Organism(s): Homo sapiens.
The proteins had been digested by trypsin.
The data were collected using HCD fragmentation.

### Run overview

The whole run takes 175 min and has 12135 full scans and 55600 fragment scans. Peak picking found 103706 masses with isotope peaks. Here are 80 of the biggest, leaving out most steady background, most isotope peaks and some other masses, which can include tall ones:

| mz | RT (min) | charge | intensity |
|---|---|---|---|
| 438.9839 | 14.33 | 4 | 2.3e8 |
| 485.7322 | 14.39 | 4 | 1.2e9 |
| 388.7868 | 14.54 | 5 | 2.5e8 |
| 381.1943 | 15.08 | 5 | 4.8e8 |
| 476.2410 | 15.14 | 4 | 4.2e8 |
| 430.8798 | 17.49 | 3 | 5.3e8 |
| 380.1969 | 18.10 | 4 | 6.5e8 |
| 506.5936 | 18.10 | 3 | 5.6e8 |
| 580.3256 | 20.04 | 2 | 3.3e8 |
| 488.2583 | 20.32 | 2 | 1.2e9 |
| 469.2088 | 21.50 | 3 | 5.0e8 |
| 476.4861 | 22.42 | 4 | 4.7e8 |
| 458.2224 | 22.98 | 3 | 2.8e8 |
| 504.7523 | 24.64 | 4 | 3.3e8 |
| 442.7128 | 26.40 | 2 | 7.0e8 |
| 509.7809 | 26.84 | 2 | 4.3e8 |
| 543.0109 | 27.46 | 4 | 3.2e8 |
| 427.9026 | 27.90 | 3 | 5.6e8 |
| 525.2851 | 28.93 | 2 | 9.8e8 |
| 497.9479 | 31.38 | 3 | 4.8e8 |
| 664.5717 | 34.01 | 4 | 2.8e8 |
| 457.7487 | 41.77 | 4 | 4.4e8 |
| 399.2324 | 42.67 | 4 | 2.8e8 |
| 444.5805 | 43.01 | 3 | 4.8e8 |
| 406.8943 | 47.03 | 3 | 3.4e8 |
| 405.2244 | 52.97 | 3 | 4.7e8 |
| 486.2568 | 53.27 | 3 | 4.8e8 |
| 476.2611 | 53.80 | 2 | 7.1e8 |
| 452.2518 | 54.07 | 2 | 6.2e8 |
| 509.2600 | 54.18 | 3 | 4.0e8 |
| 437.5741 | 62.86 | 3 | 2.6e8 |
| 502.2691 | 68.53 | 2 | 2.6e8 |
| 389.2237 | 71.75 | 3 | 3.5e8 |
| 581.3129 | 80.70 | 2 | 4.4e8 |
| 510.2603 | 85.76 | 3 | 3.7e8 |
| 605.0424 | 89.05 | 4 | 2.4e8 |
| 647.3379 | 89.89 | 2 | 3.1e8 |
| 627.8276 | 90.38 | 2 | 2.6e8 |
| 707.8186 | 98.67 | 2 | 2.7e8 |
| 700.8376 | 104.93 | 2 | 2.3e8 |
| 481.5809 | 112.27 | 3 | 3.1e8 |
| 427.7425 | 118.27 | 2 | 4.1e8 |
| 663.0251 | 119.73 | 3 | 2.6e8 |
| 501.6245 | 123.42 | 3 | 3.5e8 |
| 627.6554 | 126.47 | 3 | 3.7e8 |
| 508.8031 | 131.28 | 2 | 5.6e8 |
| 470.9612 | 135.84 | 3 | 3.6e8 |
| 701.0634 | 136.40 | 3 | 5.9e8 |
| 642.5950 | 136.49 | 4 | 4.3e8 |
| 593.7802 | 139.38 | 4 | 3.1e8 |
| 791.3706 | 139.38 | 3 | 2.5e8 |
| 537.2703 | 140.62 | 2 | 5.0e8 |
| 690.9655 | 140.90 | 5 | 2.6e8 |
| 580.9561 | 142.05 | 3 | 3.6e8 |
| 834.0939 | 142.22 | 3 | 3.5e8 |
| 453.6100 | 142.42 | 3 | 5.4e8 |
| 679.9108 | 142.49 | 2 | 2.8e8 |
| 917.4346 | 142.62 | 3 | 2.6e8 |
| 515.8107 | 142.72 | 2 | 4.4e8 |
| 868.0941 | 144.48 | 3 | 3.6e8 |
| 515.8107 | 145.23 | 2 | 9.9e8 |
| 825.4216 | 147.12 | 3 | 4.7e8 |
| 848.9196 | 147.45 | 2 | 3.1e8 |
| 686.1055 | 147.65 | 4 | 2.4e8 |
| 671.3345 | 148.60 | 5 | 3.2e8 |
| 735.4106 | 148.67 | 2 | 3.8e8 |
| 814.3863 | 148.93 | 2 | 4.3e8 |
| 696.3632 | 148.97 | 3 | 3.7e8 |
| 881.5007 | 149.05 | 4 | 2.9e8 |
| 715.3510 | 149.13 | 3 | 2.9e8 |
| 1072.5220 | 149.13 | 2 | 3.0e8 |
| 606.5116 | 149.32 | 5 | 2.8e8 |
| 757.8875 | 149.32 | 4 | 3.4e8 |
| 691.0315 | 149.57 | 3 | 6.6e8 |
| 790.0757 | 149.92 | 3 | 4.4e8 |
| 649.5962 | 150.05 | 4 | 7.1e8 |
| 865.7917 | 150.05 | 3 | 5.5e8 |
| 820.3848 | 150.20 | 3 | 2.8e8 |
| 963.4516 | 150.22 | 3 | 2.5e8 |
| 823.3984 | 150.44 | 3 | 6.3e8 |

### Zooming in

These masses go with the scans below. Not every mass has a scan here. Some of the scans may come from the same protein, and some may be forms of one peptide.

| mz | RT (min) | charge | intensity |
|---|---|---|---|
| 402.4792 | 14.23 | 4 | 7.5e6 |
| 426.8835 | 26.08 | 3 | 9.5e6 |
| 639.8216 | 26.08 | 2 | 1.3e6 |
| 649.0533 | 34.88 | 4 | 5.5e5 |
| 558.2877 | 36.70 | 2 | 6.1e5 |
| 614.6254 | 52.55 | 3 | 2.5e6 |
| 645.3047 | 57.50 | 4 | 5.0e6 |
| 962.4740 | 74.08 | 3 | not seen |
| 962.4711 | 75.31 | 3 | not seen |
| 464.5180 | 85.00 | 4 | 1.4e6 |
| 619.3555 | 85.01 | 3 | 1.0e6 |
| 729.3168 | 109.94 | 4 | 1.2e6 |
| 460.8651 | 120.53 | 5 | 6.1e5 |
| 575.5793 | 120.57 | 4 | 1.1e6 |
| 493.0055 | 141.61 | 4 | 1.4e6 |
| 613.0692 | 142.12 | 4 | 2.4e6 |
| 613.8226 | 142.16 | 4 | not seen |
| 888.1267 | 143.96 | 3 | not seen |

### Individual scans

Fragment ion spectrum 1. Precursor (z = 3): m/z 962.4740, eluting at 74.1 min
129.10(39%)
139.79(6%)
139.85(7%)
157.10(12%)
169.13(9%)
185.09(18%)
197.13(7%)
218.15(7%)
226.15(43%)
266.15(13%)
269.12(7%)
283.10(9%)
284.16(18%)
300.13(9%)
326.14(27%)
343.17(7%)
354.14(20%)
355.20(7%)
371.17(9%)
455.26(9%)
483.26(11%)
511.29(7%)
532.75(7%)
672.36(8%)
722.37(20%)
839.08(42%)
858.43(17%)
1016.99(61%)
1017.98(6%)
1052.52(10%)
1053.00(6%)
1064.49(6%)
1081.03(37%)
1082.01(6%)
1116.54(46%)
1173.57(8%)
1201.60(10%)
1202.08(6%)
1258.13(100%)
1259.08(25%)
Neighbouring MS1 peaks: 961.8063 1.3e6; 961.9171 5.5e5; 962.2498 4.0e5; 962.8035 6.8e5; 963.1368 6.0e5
Suggested sequence: GANGAP(ox)GIAGAP(ox)GFP(ox)GARGPSGP(ox)QGPGGPP(ox)GPK
Confidence in the match: very weak, 10%
Also possible: GANGAP(ox)GIAGAP(ox)GFP(ox)GARGP(ox)SGPQGPGGPP(ox)GPK (very weak, 10%); GANGAP(ox)GIAGAP(ox)GFP(ox)GARGPSGPQGP(ox)GGPP(ox)GPK (very weak, 10%)
Too few site-determining ions to place the modification firmly.
Protein: Collagen alpha-1(I) chain (COL1A1, P02452), if the peptide is right
Interpreted peaks (first sequence):
ion	m/z
y5	511.29
y8	722.37
y19(2+)	858.43
y22(2+)	1016.99
y23(2+)	1052.52
y24(2+)	1081.03
y25(2+)	1116.54
y27(2+)	1201.60
y28(2+)	1258.13
b4	300.13
b5	371.17
y1-H2O	129.10
y2-H2O	226.15
y3-NH3	284.16
b4-NH3	283.10
b5-NH3	354.14
a5	343.17
int(AP(ox)-CO)	157.10
int(AP(ox))	185.09
int(GPGG)	269.12
int(AP(ox)GI)	355.20
int(P(ox)GIAGA)	483.26

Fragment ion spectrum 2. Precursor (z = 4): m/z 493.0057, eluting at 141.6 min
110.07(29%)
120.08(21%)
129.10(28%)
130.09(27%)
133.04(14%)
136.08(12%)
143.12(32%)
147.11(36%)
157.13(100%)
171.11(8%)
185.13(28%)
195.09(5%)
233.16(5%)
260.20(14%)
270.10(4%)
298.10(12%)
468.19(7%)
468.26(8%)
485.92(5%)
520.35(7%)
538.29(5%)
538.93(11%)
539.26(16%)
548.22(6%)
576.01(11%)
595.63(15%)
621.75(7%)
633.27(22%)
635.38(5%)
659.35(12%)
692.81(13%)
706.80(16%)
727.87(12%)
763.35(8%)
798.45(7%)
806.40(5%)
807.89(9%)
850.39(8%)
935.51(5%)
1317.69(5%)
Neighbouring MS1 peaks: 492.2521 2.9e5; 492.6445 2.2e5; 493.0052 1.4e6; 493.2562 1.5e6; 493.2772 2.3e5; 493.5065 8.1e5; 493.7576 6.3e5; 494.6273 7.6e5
Suggested sequence: ALAVC(cam)HGPLDHYDFLIK
Confidence in the match: very strong, 99%
Protein: AFG1-like ATPase (AFG1L, Q8WV93)
Interpreted peaks:
ion	m/z
y1	147.11
y2	260.20
y4	520.35
y5	635.38
y7	935.51
y11	1317.69
y11(2+)	659.35
y12(2+)	727.87
y13(2+)	807.89
y13(3+)	538.93
y15(3+)	595.63
b2	185.13
b8	806.40
y1-H2O	129.10
y1-NH3	130.09
a2	157.13
int(AV-CO)	143.12
int(AV)	171.11
int(HG)	195.09
int(C(cam)H-CO)	270.10
int(C(cam)H)	298.10
immonium H	110.07
immonium F	120.08
immonium C(cam)	133.04
immonium Y	136.08
y13(3+)+i	539.26

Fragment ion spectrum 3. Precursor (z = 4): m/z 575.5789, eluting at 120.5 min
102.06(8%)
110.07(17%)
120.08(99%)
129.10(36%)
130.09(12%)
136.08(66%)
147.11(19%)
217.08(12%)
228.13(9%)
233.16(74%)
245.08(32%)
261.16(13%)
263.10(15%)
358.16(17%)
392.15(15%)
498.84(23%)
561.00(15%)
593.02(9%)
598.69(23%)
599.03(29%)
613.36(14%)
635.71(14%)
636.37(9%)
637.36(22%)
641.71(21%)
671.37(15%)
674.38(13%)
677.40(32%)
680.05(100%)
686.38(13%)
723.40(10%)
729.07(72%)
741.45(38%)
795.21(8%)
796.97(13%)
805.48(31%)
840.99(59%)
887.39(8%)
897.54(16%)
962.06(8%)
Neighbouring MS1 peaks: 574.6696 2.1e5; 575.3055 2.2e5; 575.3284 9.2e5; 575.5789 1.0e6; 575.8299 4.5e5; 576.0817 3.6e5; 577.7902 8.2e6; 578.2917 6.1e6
Suggested sequence: LFDELAQKQNDLTRPRILK as its M+1 isotope
Confidence in the match: very strong, 99%
Protein: AFG1-like ATPase (AFG1L, Q8WV93)
Interpreted peaks:
ion	m/z
y1	147.11
y8(2+)	498.84
y11(2+)	677.40
y12(2+)	741.45
y13(2+)	805.48
y14(2+)	840.99
y14(3+)	561.00
y15(2+)	897.54
y15(3+)	598.69
y16(2+)	962.06
y16(3+)	641.71
y17(3+)	680.05
y18(3+)	729.07
b2	261.16
y1-H2O	129.10
y1-NH3	130.09
y13-NH3(2+)	796.97
a2	233.16
int(DE-CO)	217.08
int(DE)	245.08
int(FD)	263.10
int(DEL)	358.16
int(FDE)	392.15
immonium E	102.06
immonium F	120.08
y15(3+)+i	599.03

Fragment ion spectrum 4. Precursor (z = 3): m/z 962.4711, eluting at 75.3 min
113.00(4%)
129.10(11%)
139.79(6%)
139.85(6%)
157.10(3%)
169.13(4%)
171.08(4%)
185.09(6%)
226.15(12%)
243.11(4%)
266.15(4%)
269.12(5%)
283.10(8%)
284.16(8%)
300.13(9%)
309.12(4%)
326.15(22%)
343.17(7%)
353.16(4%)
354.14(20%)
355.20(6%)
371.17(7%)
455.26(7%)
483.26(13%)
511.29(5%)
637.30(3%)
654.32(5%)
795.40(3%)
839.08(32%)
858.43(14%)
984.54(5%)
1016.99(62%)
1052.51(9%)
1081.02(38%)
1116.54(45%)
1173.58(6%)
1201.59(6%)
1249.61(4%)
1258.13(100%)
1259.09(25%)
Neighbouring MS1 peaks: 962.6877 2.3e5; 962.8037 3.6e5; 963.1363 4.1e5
Suggested sequence: GANGAP(ox)GIAGAP(ox)GFP(ox)GARGPSGPQGP(ox)GGPP(ox)GPK
Confidence in the match: very weak, 30%
Protein: Collagen alpha-1(I) chain (COL1A1, P02452), if the peptide is right
Interpreted peaks:
ion	m/z
y5	511.29
y9	795.40
y19(2+)	858.43
y22(2+)	1016.99
y23(2+)	1052.51
y24(2+)	1081.02
y25(2+)	1116.54
y27(2+)	1201.59
y28(2+)	1258.13
b3	243.11
b4	300.13
b5	371.17
b8	654.32
y1-H2O	129.10
y2-H2O	226.15
y3-NH3	284.16
y28-NH3(2+)	1249.61
b4-NH3	283.10
b5-H2O	353.16
b5-NH3	354.14
b8-NH3	637.30
a5	343.17
int(AP(ox)-CO)	157.10
int(P(ox)G)	171.08
int(AP(ox))	185.09
int(AP(ox)GI)	355.20
int(P(ox)GIAGA)	483.26

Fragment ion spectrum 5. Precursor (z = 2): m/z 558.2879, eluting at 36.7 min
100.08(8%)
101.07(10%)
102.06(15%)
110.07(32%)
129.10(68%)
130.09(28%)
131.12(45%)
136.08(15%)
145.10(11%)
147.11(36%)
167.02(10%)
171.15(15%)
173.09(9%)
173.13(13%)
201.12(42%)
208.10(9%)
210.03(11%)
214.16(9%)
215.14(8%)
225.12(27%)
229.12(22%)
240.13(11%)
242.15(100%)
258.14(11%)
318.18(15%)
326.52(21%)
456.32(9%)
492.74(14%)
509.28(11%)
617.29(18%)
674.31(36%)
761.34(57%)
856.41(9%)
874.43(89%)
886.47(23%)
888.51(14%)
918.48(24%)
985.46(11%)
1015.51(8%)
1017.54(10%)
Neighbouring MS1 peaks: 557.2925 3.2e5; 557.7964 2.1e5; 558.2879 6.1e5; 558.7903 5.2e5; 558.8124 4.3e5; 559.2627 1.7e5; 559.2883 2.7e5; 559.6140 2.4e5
Suggested sequence: LQLSGPSDGNK
Confidence in the match: very strong, 99%
Protein: Protein FAM171A2 (FAM171A2, A8MVW0)
Interpreted peaks:
ion	m/z
y1	147.11
y3	318.18
y6	617.29
y7	674.31
y8	761.34
y9	874.43
b2	242.15
y1-H2O	129.10
y1-NH3	130.09
y9-H2O	856.41
y10-NH3	985.46
y10-H2O(2+)	492.74
b2-NH3	225.12
a2	214.16
int(LS-CO)	173.13
int(LS)	201.12
int(LSG-H2O)	240.13
int(LSG)	258.14
immonium Q	101.07

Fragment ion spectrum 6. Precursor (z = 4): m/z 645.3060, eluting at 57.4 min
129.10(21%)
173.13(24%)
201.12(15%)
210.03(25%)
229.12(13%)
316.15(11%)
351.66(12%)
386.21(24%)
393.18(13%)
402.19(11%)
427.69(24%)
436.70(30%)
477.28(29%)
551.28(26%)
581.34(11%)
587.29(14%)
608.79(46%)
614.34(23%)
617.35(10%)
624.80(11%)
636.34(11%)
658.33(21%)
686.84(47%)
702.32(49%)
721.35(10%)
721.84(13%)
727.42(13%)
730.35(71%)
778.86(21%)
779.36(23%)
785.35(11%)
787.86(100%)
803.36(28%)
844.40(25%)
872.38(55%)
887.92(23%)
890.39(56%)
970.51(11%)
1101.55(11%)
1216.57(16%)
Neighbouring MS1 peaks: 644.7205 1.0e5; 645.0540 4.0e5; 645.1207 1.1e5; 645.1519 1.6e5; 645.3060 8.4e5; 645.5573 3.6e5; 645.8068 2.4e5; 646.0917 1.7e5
Suggested sequence: RTQSNDTSLDSGVDMNELHSSRK as its M+1 isotope
Confidence in the match: very strong, 99%
Protein: Protein FAM171B (FAM171B, Q6P995)
Interpreted peaks:
ion	m/z
y4	477.28
y5	614.34
y6	727.42
y8	970.51
y9	1101.55
y9(2+)	551.28
y10	1216.57
y10(2+)	608.79
y11(2+)	658.33
y12(2+)	686.84
y13(2+)	730.35
y14(2+)	787.86
y15(2+)	844.40
y16(2+)	887.92
b3	386.21
b5	587.29
b6	702.32
b6(2+)	351.66
b7	803.36
b7(2+)	402.19
b8	890.39
y1-H2O	129.10
y13-H2O(2+)	721.35
y13-NH3(2+)	721.84
y14-H2O(2+)	778.86
y14-NH3(2+)	779.36
b7-H2O	785.35
b7-H2O(2+)	393.18
b8-H2O	872.38
b8-H2O(2+)	436.70
int(SL-CO)	173.13
int(SL)	201.12
int(LD)	229.12
int(SLD)	316.15

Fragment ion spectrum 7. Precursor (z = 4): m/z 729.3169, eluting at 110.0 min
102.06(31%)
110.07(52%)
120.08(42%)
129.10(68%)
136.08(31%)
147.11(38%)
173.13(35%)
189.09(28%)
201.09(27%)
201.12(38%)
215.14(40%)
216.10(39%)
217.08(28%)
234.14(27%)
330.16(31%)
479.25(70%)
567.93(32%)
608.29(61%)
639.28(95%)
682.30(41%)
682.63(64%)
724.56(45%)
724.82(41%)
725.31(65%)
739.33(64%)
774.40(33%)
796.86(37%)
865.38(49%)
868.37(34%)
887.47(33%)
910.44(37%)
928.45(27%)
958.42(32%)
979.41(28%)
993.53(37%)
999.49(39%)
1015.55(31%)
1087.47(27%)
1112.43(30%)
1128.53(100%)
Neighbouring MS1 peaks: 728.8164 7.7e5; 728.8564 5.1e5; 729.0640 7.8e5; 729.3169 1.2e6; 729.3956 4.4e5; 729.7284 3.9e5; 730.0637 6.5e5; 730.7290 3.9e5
Suggested sequence: SEFRDESQYFRFHADEEMEGTSSK as its M+2 isotope
Confidence in the match: very strong, 99%
Protein: Phosphatidylinositol 3,4,5-trisphosphate-dependent Rac exchanger 1 protein (PREX1, Q8TCU6)
Interpreted peaks:
ion	m/z
y1	147.11
y2	234.14
y5	479.25
y6	608.29
y7	739.33
y8	868.37
y10	1112.43
b2	217.08
b8	979.41
b12(2+)	796.86
b15(2+)	958.42
b15(3+)	639.28
b16(3+)	682.30
b17(2+)	1087.47
b17(3+)	725.31
y1-H2O	129.10
a2	189.09
precursor-NH3(4+)	724.56
int(SQ)	216.10
immonium E	102.06
immonium H	110.07
immonium F	120.08
immonium Y	136.08
b16(3+)+i	682.63
precursor-NH3(4+)+i	724.82

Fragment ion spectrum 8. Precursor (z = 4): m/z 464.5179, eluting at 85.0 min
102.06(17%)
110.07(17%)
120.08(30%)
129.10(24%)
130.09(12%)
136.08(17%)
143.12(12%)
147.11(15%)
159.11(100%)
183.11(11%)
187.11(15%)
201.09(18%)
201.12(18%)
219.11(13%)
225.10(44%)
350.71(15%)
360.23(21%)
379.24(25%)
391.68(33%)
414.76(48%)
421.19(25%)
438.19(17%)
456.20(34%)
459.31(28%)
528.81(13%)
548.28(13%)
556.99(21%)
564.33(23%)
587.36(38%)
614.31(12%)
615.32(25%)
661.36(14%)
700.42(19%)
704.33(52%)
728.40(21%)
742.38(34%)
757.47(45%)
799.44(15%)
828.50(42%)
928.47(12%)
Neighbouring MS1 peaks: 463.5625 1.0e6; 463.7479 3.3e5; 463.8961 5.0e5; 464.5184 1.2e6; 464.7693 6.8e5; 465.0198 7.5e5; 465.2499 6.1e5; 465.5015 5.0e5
Suggested sequence: SVQRGSLAEVAGLQVGRK
Confidence in the match: very strong, 99%
Protein: Phosphatidylinositol 3,4,5-trisphosphate-dependent Rac exchanger 1 protein (PREX1, Q8TCU6)
Interpreted peaks:
ion	m/z
y1	147.11
y3	360.23
y4	459.31
y5	587.36
y7	757.47
y7(2+)	379.24
y8	828.50
y8(2+)	414.76
y10(2+)	528.81
y11(2+)	564.33
y16(3+)	556.99
b2	187.11
b6	615.32
b7	728.40
b8	799.44
y1-H2O	129.10
y1-NH3	130.09
a2	159.11
int(SL-H2O)	183.11
int(AE)	201.09
int(SL)	201.12
immonium E	102.06

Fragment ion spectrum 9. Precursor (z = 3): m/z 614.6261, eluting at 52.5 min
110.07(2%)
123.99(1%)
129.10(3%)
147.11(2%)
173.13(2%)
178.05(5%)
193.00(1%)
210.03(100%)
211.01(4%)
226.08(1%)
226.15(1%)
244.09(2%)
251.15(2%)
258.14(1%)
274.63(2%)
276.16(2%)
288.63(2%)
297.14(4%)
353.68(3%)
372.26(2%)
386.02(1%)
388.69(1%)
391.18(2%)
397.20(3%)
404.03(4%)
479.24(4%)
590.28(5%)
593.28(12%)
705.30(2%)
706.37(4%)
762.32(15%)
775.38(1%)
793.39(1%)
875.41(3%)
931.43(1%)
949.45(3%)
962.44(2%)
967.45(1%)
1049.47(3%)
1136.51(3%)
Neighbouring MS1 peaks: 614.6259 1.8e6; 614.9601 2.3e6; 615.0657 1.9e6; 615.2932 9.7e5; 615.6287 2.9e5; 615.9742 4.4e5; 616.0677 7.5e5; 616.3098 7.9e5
Suggested sequence: HINNNLSSSLGDAQDEK
Confidence in the match: very strong, 99%
Protein: Protein FAM171B (FAM171B, Q6P995)
Interpreted peaks:
ion	m/z
y1	147.11
y2	276.16
y3	391.18
y5	590.28
y6	705.30
y7	762.32
y8	875.41
y9	962.44
y10	1049.47
y11	1136.51
b2	251.15
b4	479.24
b5	593.28
b5(2+)	297.14
b6	706.37
b6(2+)	353.68
b7	793.39
b7(2+)	397.20
b9	967.45
y1-H2O	129.10
y2-H2O	258.14
b5-NH3(2+)	288.63
b7-H2O	775.38
b7-NH3(2+)	388.69
b9-H2O	949.45
int(GDA)	244.09
immonium H	110.07

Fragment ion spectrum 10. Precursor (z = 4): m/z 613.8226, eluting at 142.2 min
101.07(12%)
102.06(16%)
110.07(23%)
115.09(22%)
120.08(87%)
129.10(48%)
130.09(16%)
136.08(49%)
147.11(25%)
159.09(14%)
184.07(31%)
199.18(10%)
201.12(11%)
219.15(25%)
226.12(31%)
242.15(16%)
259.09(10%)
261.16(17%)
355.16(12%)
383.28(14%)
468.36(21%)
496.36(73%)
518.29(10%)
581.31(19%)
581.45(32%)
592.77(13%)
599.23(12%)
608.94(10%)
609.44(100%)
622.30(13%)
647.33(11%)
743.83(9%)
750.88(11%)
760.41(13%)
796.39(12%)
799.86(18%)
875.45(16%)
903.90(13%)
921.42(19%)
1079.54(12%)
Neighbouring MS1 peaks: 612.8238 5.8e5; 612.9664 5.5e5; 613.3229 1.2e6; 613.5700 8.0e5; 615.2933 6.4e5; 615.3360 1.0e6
Suggested sequence: RLLILPQEEDYGFDIEEKNK as its M+3 isotope
Confidence in the match: very strong, 99%
Protein: Phosphatidylinositol 3,4,5-trisphosphate-dependent Rac exchanger 1 protein (PREX1, Q8TCU6)
Interpreted peaks:
ion	m/z
y1	147.11
y2	261.16
y4	518.29
y5	647.33
y6	760.41
y7	875.45
y9	1079.54
y12(2+)	743.83
b3	383.28
b4	496.36
b5	609.44
y1-H2O	129.10
y1-NH3	130.09
a4	468.36
a5	581.45
int(PQ)	226.12
int(EE)	259.09
int(PQE)	355.16
int(PQEED)	599.23
immonium Q	101.07
immonium E	102.06
immonium F	120.08
immonium Y	136.08

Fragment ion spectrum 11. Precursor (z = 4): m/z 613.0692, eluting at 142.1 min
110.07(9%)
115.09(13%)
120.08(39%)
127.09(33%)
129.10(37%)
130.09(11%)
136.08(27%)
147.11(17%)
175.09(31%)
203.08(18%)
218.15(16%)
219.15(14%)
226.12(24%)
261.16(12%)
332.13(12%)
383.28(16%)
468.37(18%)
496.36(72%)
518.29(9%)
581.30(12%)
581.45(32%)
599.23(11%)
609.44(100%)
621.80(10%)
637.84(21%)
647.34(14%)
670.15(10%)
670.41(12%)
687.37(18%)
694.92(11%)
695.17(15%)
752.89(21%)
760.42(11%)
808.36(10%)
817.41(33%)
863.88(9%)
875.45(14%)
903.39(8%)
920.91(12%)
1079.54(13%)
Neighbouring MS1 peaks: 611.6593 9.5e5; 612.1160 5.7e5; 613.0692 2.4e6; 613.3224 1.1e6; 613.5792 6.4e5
Suggested sequence: RLLILPQEEDYGFDIEEKNK
Confidence in the match: very strong, 99%
Protein: Phosphatidylinositol 3,4,5-trisphosphate-dependent Rac exchanger 1 protein (PREX1, Q8TCU6)
Interpreted peaks:
ion	m/z
y1	147.11
y2	261.16
y4	518.29
y5	647.34
y6	760.42
y7	875.45
y9	1079.54
y10(2+)	621.80
y13(2+)	808.36
y15(2+)	920.91
b3	383.28
b4	496.36
b5	609.44
y1-H2O	129.10
y1-NH3	130.09
y14-NH3(2+)	863.88
b2-NH3(2+)	127.09
a4	468.37
a5	581.45
int(PQ)	226.12
int(PQEED)	599.23
immonium F	120.08
immonium Y	136.08

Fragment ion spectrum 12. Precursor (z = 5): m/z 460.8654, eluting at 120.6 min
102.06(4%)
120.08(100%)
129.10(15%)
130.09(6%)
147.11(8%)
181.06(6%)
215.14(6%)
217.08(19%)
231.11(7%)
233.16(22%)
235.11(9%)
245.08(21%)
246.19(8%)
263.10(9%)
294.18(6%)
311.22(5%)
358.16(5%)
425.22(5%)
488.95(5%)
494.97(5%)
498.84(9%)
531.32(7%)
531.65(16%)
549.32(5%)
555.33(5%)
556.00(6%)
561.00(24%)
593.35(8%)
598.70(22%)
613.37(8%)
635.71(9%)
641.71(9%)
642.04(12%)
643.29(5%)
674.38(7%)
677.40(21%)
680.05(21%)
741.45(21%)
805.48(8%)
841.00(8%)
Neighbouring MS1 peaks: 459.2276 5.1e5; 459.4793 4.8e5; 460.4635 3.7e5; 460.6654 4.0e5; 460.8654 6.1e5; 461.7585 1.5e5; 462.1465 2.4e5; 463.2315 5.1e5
Suggested sequence: LFDELAQKQNDLTRPRILK as its M+2 isotope
Confidence in the match: very strong, 99%
Protein: AFG1-like ATPase (AFG1L, Q8WV93)
Interpreted peaks:
ion	m/z
y1	147.11
y8(2+)	498.84
y10(2+)	613.37
y11(2+)	677.40
y12(2+)	741.45
y13(2+)	805.48
y14(2+)	841.00
y14(3+)	561.00
y15(3+)	598.70
y16(3+)	641.71
y17(3+)	680.05
y1-H2O	129.10
y1-NH3	130.09
a2	233.16
int(LT)	215.14
int(DE-CO)	217.08
int(FD-CO)	235.11
int(DE)	245.08
int(FD)	263.10
int(DEL)	358.16
immonium E	102.06
immonium F	120.08
y16(3+)+i	642.04

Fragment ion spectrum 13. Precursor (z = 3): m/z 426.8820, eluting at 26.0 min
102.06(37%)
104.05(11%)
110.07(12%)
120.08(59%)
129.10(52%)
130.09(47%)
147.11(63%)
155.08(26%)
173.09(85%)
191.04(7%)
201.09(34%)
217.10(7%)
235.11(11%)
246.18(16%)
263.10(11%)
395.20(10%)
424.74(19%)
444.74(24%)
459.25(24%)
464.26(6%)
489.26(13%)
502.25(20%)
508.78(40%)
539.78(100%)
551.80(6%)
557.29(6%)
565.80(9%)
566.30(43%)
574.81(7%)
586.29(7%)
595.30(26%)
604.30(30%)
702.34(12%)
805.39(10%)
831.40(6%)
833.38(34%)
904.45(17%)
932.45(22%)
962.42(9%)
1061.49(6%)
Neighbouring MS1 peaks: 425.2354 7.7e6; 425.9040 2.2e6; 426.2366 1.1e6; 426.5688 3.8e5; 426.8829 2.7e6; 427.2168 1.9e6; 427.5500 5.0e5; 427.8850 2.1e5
Suggested sequence: AETEERVSMVK
Confidence in the match: very strong, 99%
Protein: Protein FAM171B (FAM171B, Q6P995)
Interpreted peaks:
ion	m/z
y1	147.11
y2	246.18
y4	464.26
y7(2+)	424.74
y8(2+)	489.26
y9(2+)	539.78
y10(2+)	604.30
b2	201.09
y1-H2O	129.10
y1-NH3	130.09
y10-H2O(2+)	595.30
a2	173.09
immonium E	102.06
immonium M	104.05

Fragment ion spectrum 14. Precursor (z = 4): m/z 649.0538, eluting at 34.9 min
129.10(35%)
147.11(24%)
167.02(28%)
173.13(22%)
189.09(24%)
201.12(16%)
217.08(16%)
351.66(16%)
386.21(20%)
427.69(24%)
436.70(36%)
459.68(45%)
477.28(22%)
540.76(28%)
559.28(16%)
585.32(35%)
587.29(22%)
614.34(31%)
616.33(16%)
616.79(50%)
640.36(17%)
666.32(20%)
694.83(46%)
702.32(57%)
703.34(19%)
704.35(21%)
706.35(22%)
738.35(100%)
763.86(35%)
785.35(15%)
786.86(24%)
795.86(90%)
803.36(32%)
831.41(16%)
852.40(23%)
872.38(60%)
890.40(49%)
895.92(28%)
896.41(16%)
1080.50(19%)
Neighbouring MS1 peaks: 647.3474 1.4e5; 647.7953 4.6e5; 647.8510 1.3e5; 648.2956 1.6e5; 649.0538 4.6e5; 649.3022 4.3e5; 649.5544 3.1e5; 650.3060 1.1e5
Suggested sequence: RTQSNDTSLDSGVDM(ox)NELHSSRK
Confidence in the match: very strong, 99%
Protein: Protein FAM171B (FAM171B, Q6P995)
Interpreted peaks:
ion	m/z
y1	147.11
y4	477.28
y5	614.34
y9(2+)	559.28
y10(2+)	616.79
y11(2+)	666.32
y12(2+)	694.83
y13(2+)	738.35
y14(2+)	795.86
y15(2+)	852.40
y16(2+)	895.92
b3	386.21
b5	587.29
b6	702.32
b6(2+)	351.66
b8	890.40
y1-H2O	129.10
y13-CH4SO(2+)	706.35
y14-CH4SO(2+)	763.86
y14-H2O(2+)	786.86
b7-H2O	785.35
b8-H2O	872.38
b8-H2O(2+)	436.70
int(SL-CO)	173.13
int(TS)	189.09
int(SL)	201.12
int(DT)	217.08

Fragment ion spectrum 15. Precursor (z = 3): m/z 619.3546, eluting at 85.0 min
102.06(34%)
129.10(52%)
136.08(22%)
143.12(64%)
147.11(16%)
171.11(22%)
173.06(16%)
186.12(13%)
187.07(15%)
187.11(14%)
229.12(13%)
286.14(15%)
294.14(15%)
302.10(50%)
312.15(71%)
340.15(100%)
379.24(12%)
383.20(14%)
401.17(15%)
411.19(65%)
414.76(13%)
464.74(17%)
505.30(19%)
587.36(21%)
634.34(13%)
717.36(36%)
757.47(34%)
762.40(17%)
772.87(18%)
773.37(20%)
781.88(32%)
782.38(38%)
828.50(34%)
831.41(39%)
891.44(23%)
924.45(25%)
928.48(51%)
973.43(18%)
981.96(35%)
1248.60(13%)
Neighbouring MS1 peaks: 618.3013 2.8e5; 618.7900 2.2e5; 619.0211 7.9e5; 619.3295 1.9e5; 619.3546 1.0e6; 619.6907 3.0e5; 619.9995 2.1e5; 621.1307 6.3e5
Suggested sequence: SVQRGSLAEVAGLQVGRK as its M+1 isotope
Confidence in the match: strong, 90%
Protein: Phosphatidylinositol 3,4,5-trisphosphate-dependent Rac exchanger 1 protein (PREX1, Q8TCU6)
Interpreted peaks:
ion	m/z
y1	147.11
y5	587.36
y7	757.47
y7(2+)	379.24
y8	828.50
y8(2+)	414.76
b2	187.11
b9	928.48
b9(2+)	464.74
y1-H2O	129.10
immonium E	102.06

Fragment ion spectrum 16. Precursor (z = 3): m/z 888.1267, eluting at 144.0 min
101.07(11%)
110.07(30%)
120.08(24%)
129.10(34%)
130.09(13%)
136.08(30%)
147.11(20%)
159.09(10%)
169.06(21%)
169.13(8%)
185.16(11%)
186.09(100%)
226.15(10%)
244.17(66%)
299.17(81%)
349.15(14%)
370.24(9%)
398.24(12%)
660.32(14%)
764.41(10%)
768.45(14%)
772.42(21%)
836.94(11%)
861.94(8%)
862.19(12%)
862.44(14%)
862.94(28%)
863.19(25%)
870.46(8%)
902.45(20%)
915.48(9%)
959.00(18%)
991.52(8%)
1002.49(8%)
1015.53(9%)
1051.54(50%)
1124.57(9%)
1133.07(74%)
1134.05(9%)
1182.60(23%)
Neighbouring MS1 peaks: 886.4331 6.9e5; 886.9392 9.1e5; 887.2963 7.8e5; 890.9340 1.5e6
Suggested sequence: GQLVYGQLMEPVNRENFTQTLPK
Confidence in the match: strong, 90%
Protein: Protein FAM171B (FAM171B, Q6P995)
Interpreted peaks:
ion	m/z
y1	147.11
y2	244.17
y13(2+)	772.42
y14(2+)	836.94
y15(2+)	902.45
y16(2+)	959.00
y18(2+)	1051.54
y19(2+)	1133.07
y20(2+)	1182.60
b2	186.09
b3	299.17
b4	398.24
y1-H2O	129.10
y1-NH3	130.09
y2-H2O	226.15
b2-NH3	169.06
a4	370.24
int(YGQ)	349.15
immonium Q	101.07
immonium F	120.08
immonium Y	136.08

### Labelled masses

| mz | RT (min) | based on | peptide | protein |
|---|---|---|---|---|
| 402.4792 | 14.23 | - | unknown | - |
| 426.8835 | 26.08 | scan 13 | AETEERVSMVK | FAM171B |
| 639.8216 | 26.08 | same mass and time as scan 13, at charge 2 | AETEERVSMVK | FAM171B |
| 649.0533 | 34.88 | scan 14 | RTQSNDTSLDSGVDM(ox)NELHSSRK | FAM171B |
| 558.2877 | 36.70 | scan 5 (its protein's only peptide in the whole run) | LQLSGPSDGNK | FAM171A2 (rests on one peptide) |
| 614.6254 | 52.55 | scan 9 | HINNNLSSSLGDAQDEK | FAM171B |
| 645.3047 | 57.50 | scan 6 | RTQSNDTSLDSGVDMNELHSSRK as its M+1 isotope | FAM171B |
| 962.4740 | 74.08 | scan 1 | GANGAP(ox)GIAGAP(ox)GFP(ox)GARGPSGP(ox)QGPGGPP(ox)GPK (only a guess) | COL1A1, if the peptide is right |
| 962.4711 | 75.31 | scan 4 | GANGAP(ox)GIAGAP(ox)GFP(ox)GARGPSGPQGP(ox)GGPP(ox)GPK (only a guess) | COL1A1, if the peptide is right |
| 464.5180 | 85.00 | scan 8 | SVQRGSLAEVAGLQVGRK | PREX1 |
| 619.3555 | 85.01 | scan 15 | SVQRGSLAEVAGLQVGRK as its M+1 isotope | PREX1 |
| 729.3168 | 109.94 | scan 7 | SEFRDESQYFRFHADEEMEGTSSK as its M+2 isotope | PREX1 |
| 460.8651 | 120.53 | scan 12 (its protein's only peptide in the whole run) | LFDELAQKQNDLTRPRILK as its M+2 isotope | AFG1L (rests on one peptide) |
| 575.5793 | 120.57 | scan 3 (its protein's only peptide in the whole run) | LFDELAQKQNDLTRPRILK as its M+1 isotope | AFG1L (rests on one peptide) |
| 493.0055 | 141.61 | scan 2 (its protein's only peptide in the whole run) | ALAVC(cam)HGPLDHYDFLIK | AFG1L (rests on one peptide) |
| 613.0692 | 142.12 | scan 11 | RLLILPQEEDYGFDIEEKNK | PREX1 |
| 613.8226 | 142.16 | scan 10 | RLLILPQEEDYGFDIEEKNK as its M+3 isotope | PREX1 |
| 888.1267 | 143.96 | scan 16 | GQLVYGQLMEPVNRENFTQTLPK | FAM171B |

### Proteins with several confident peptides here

- Scans 2, 3 and 12: 2 peptides of AFG1-like ATPase (AFG1L, Q8WV93). These scans cover residues 68-84 and 310-328 of its 481 residues.
- Scans 6, 9, 13, 14 and 16: 4 peptides of Protein FAM171B (FAM171B, Q6P995). These scans cover residues 445-455, 496-512, 566-588 and 697-719 of its 826 residues.
- Scans 7, 8, 10, 11 and 15: 3 peptides of Phosphatidylinositol 3,4,5-trisphosphate-dependent Rac exchanger 1 protein (PREX1, Q8TCU6). These scans cover residues 584-607, 625-644 and 650-667 of its 1659 residues.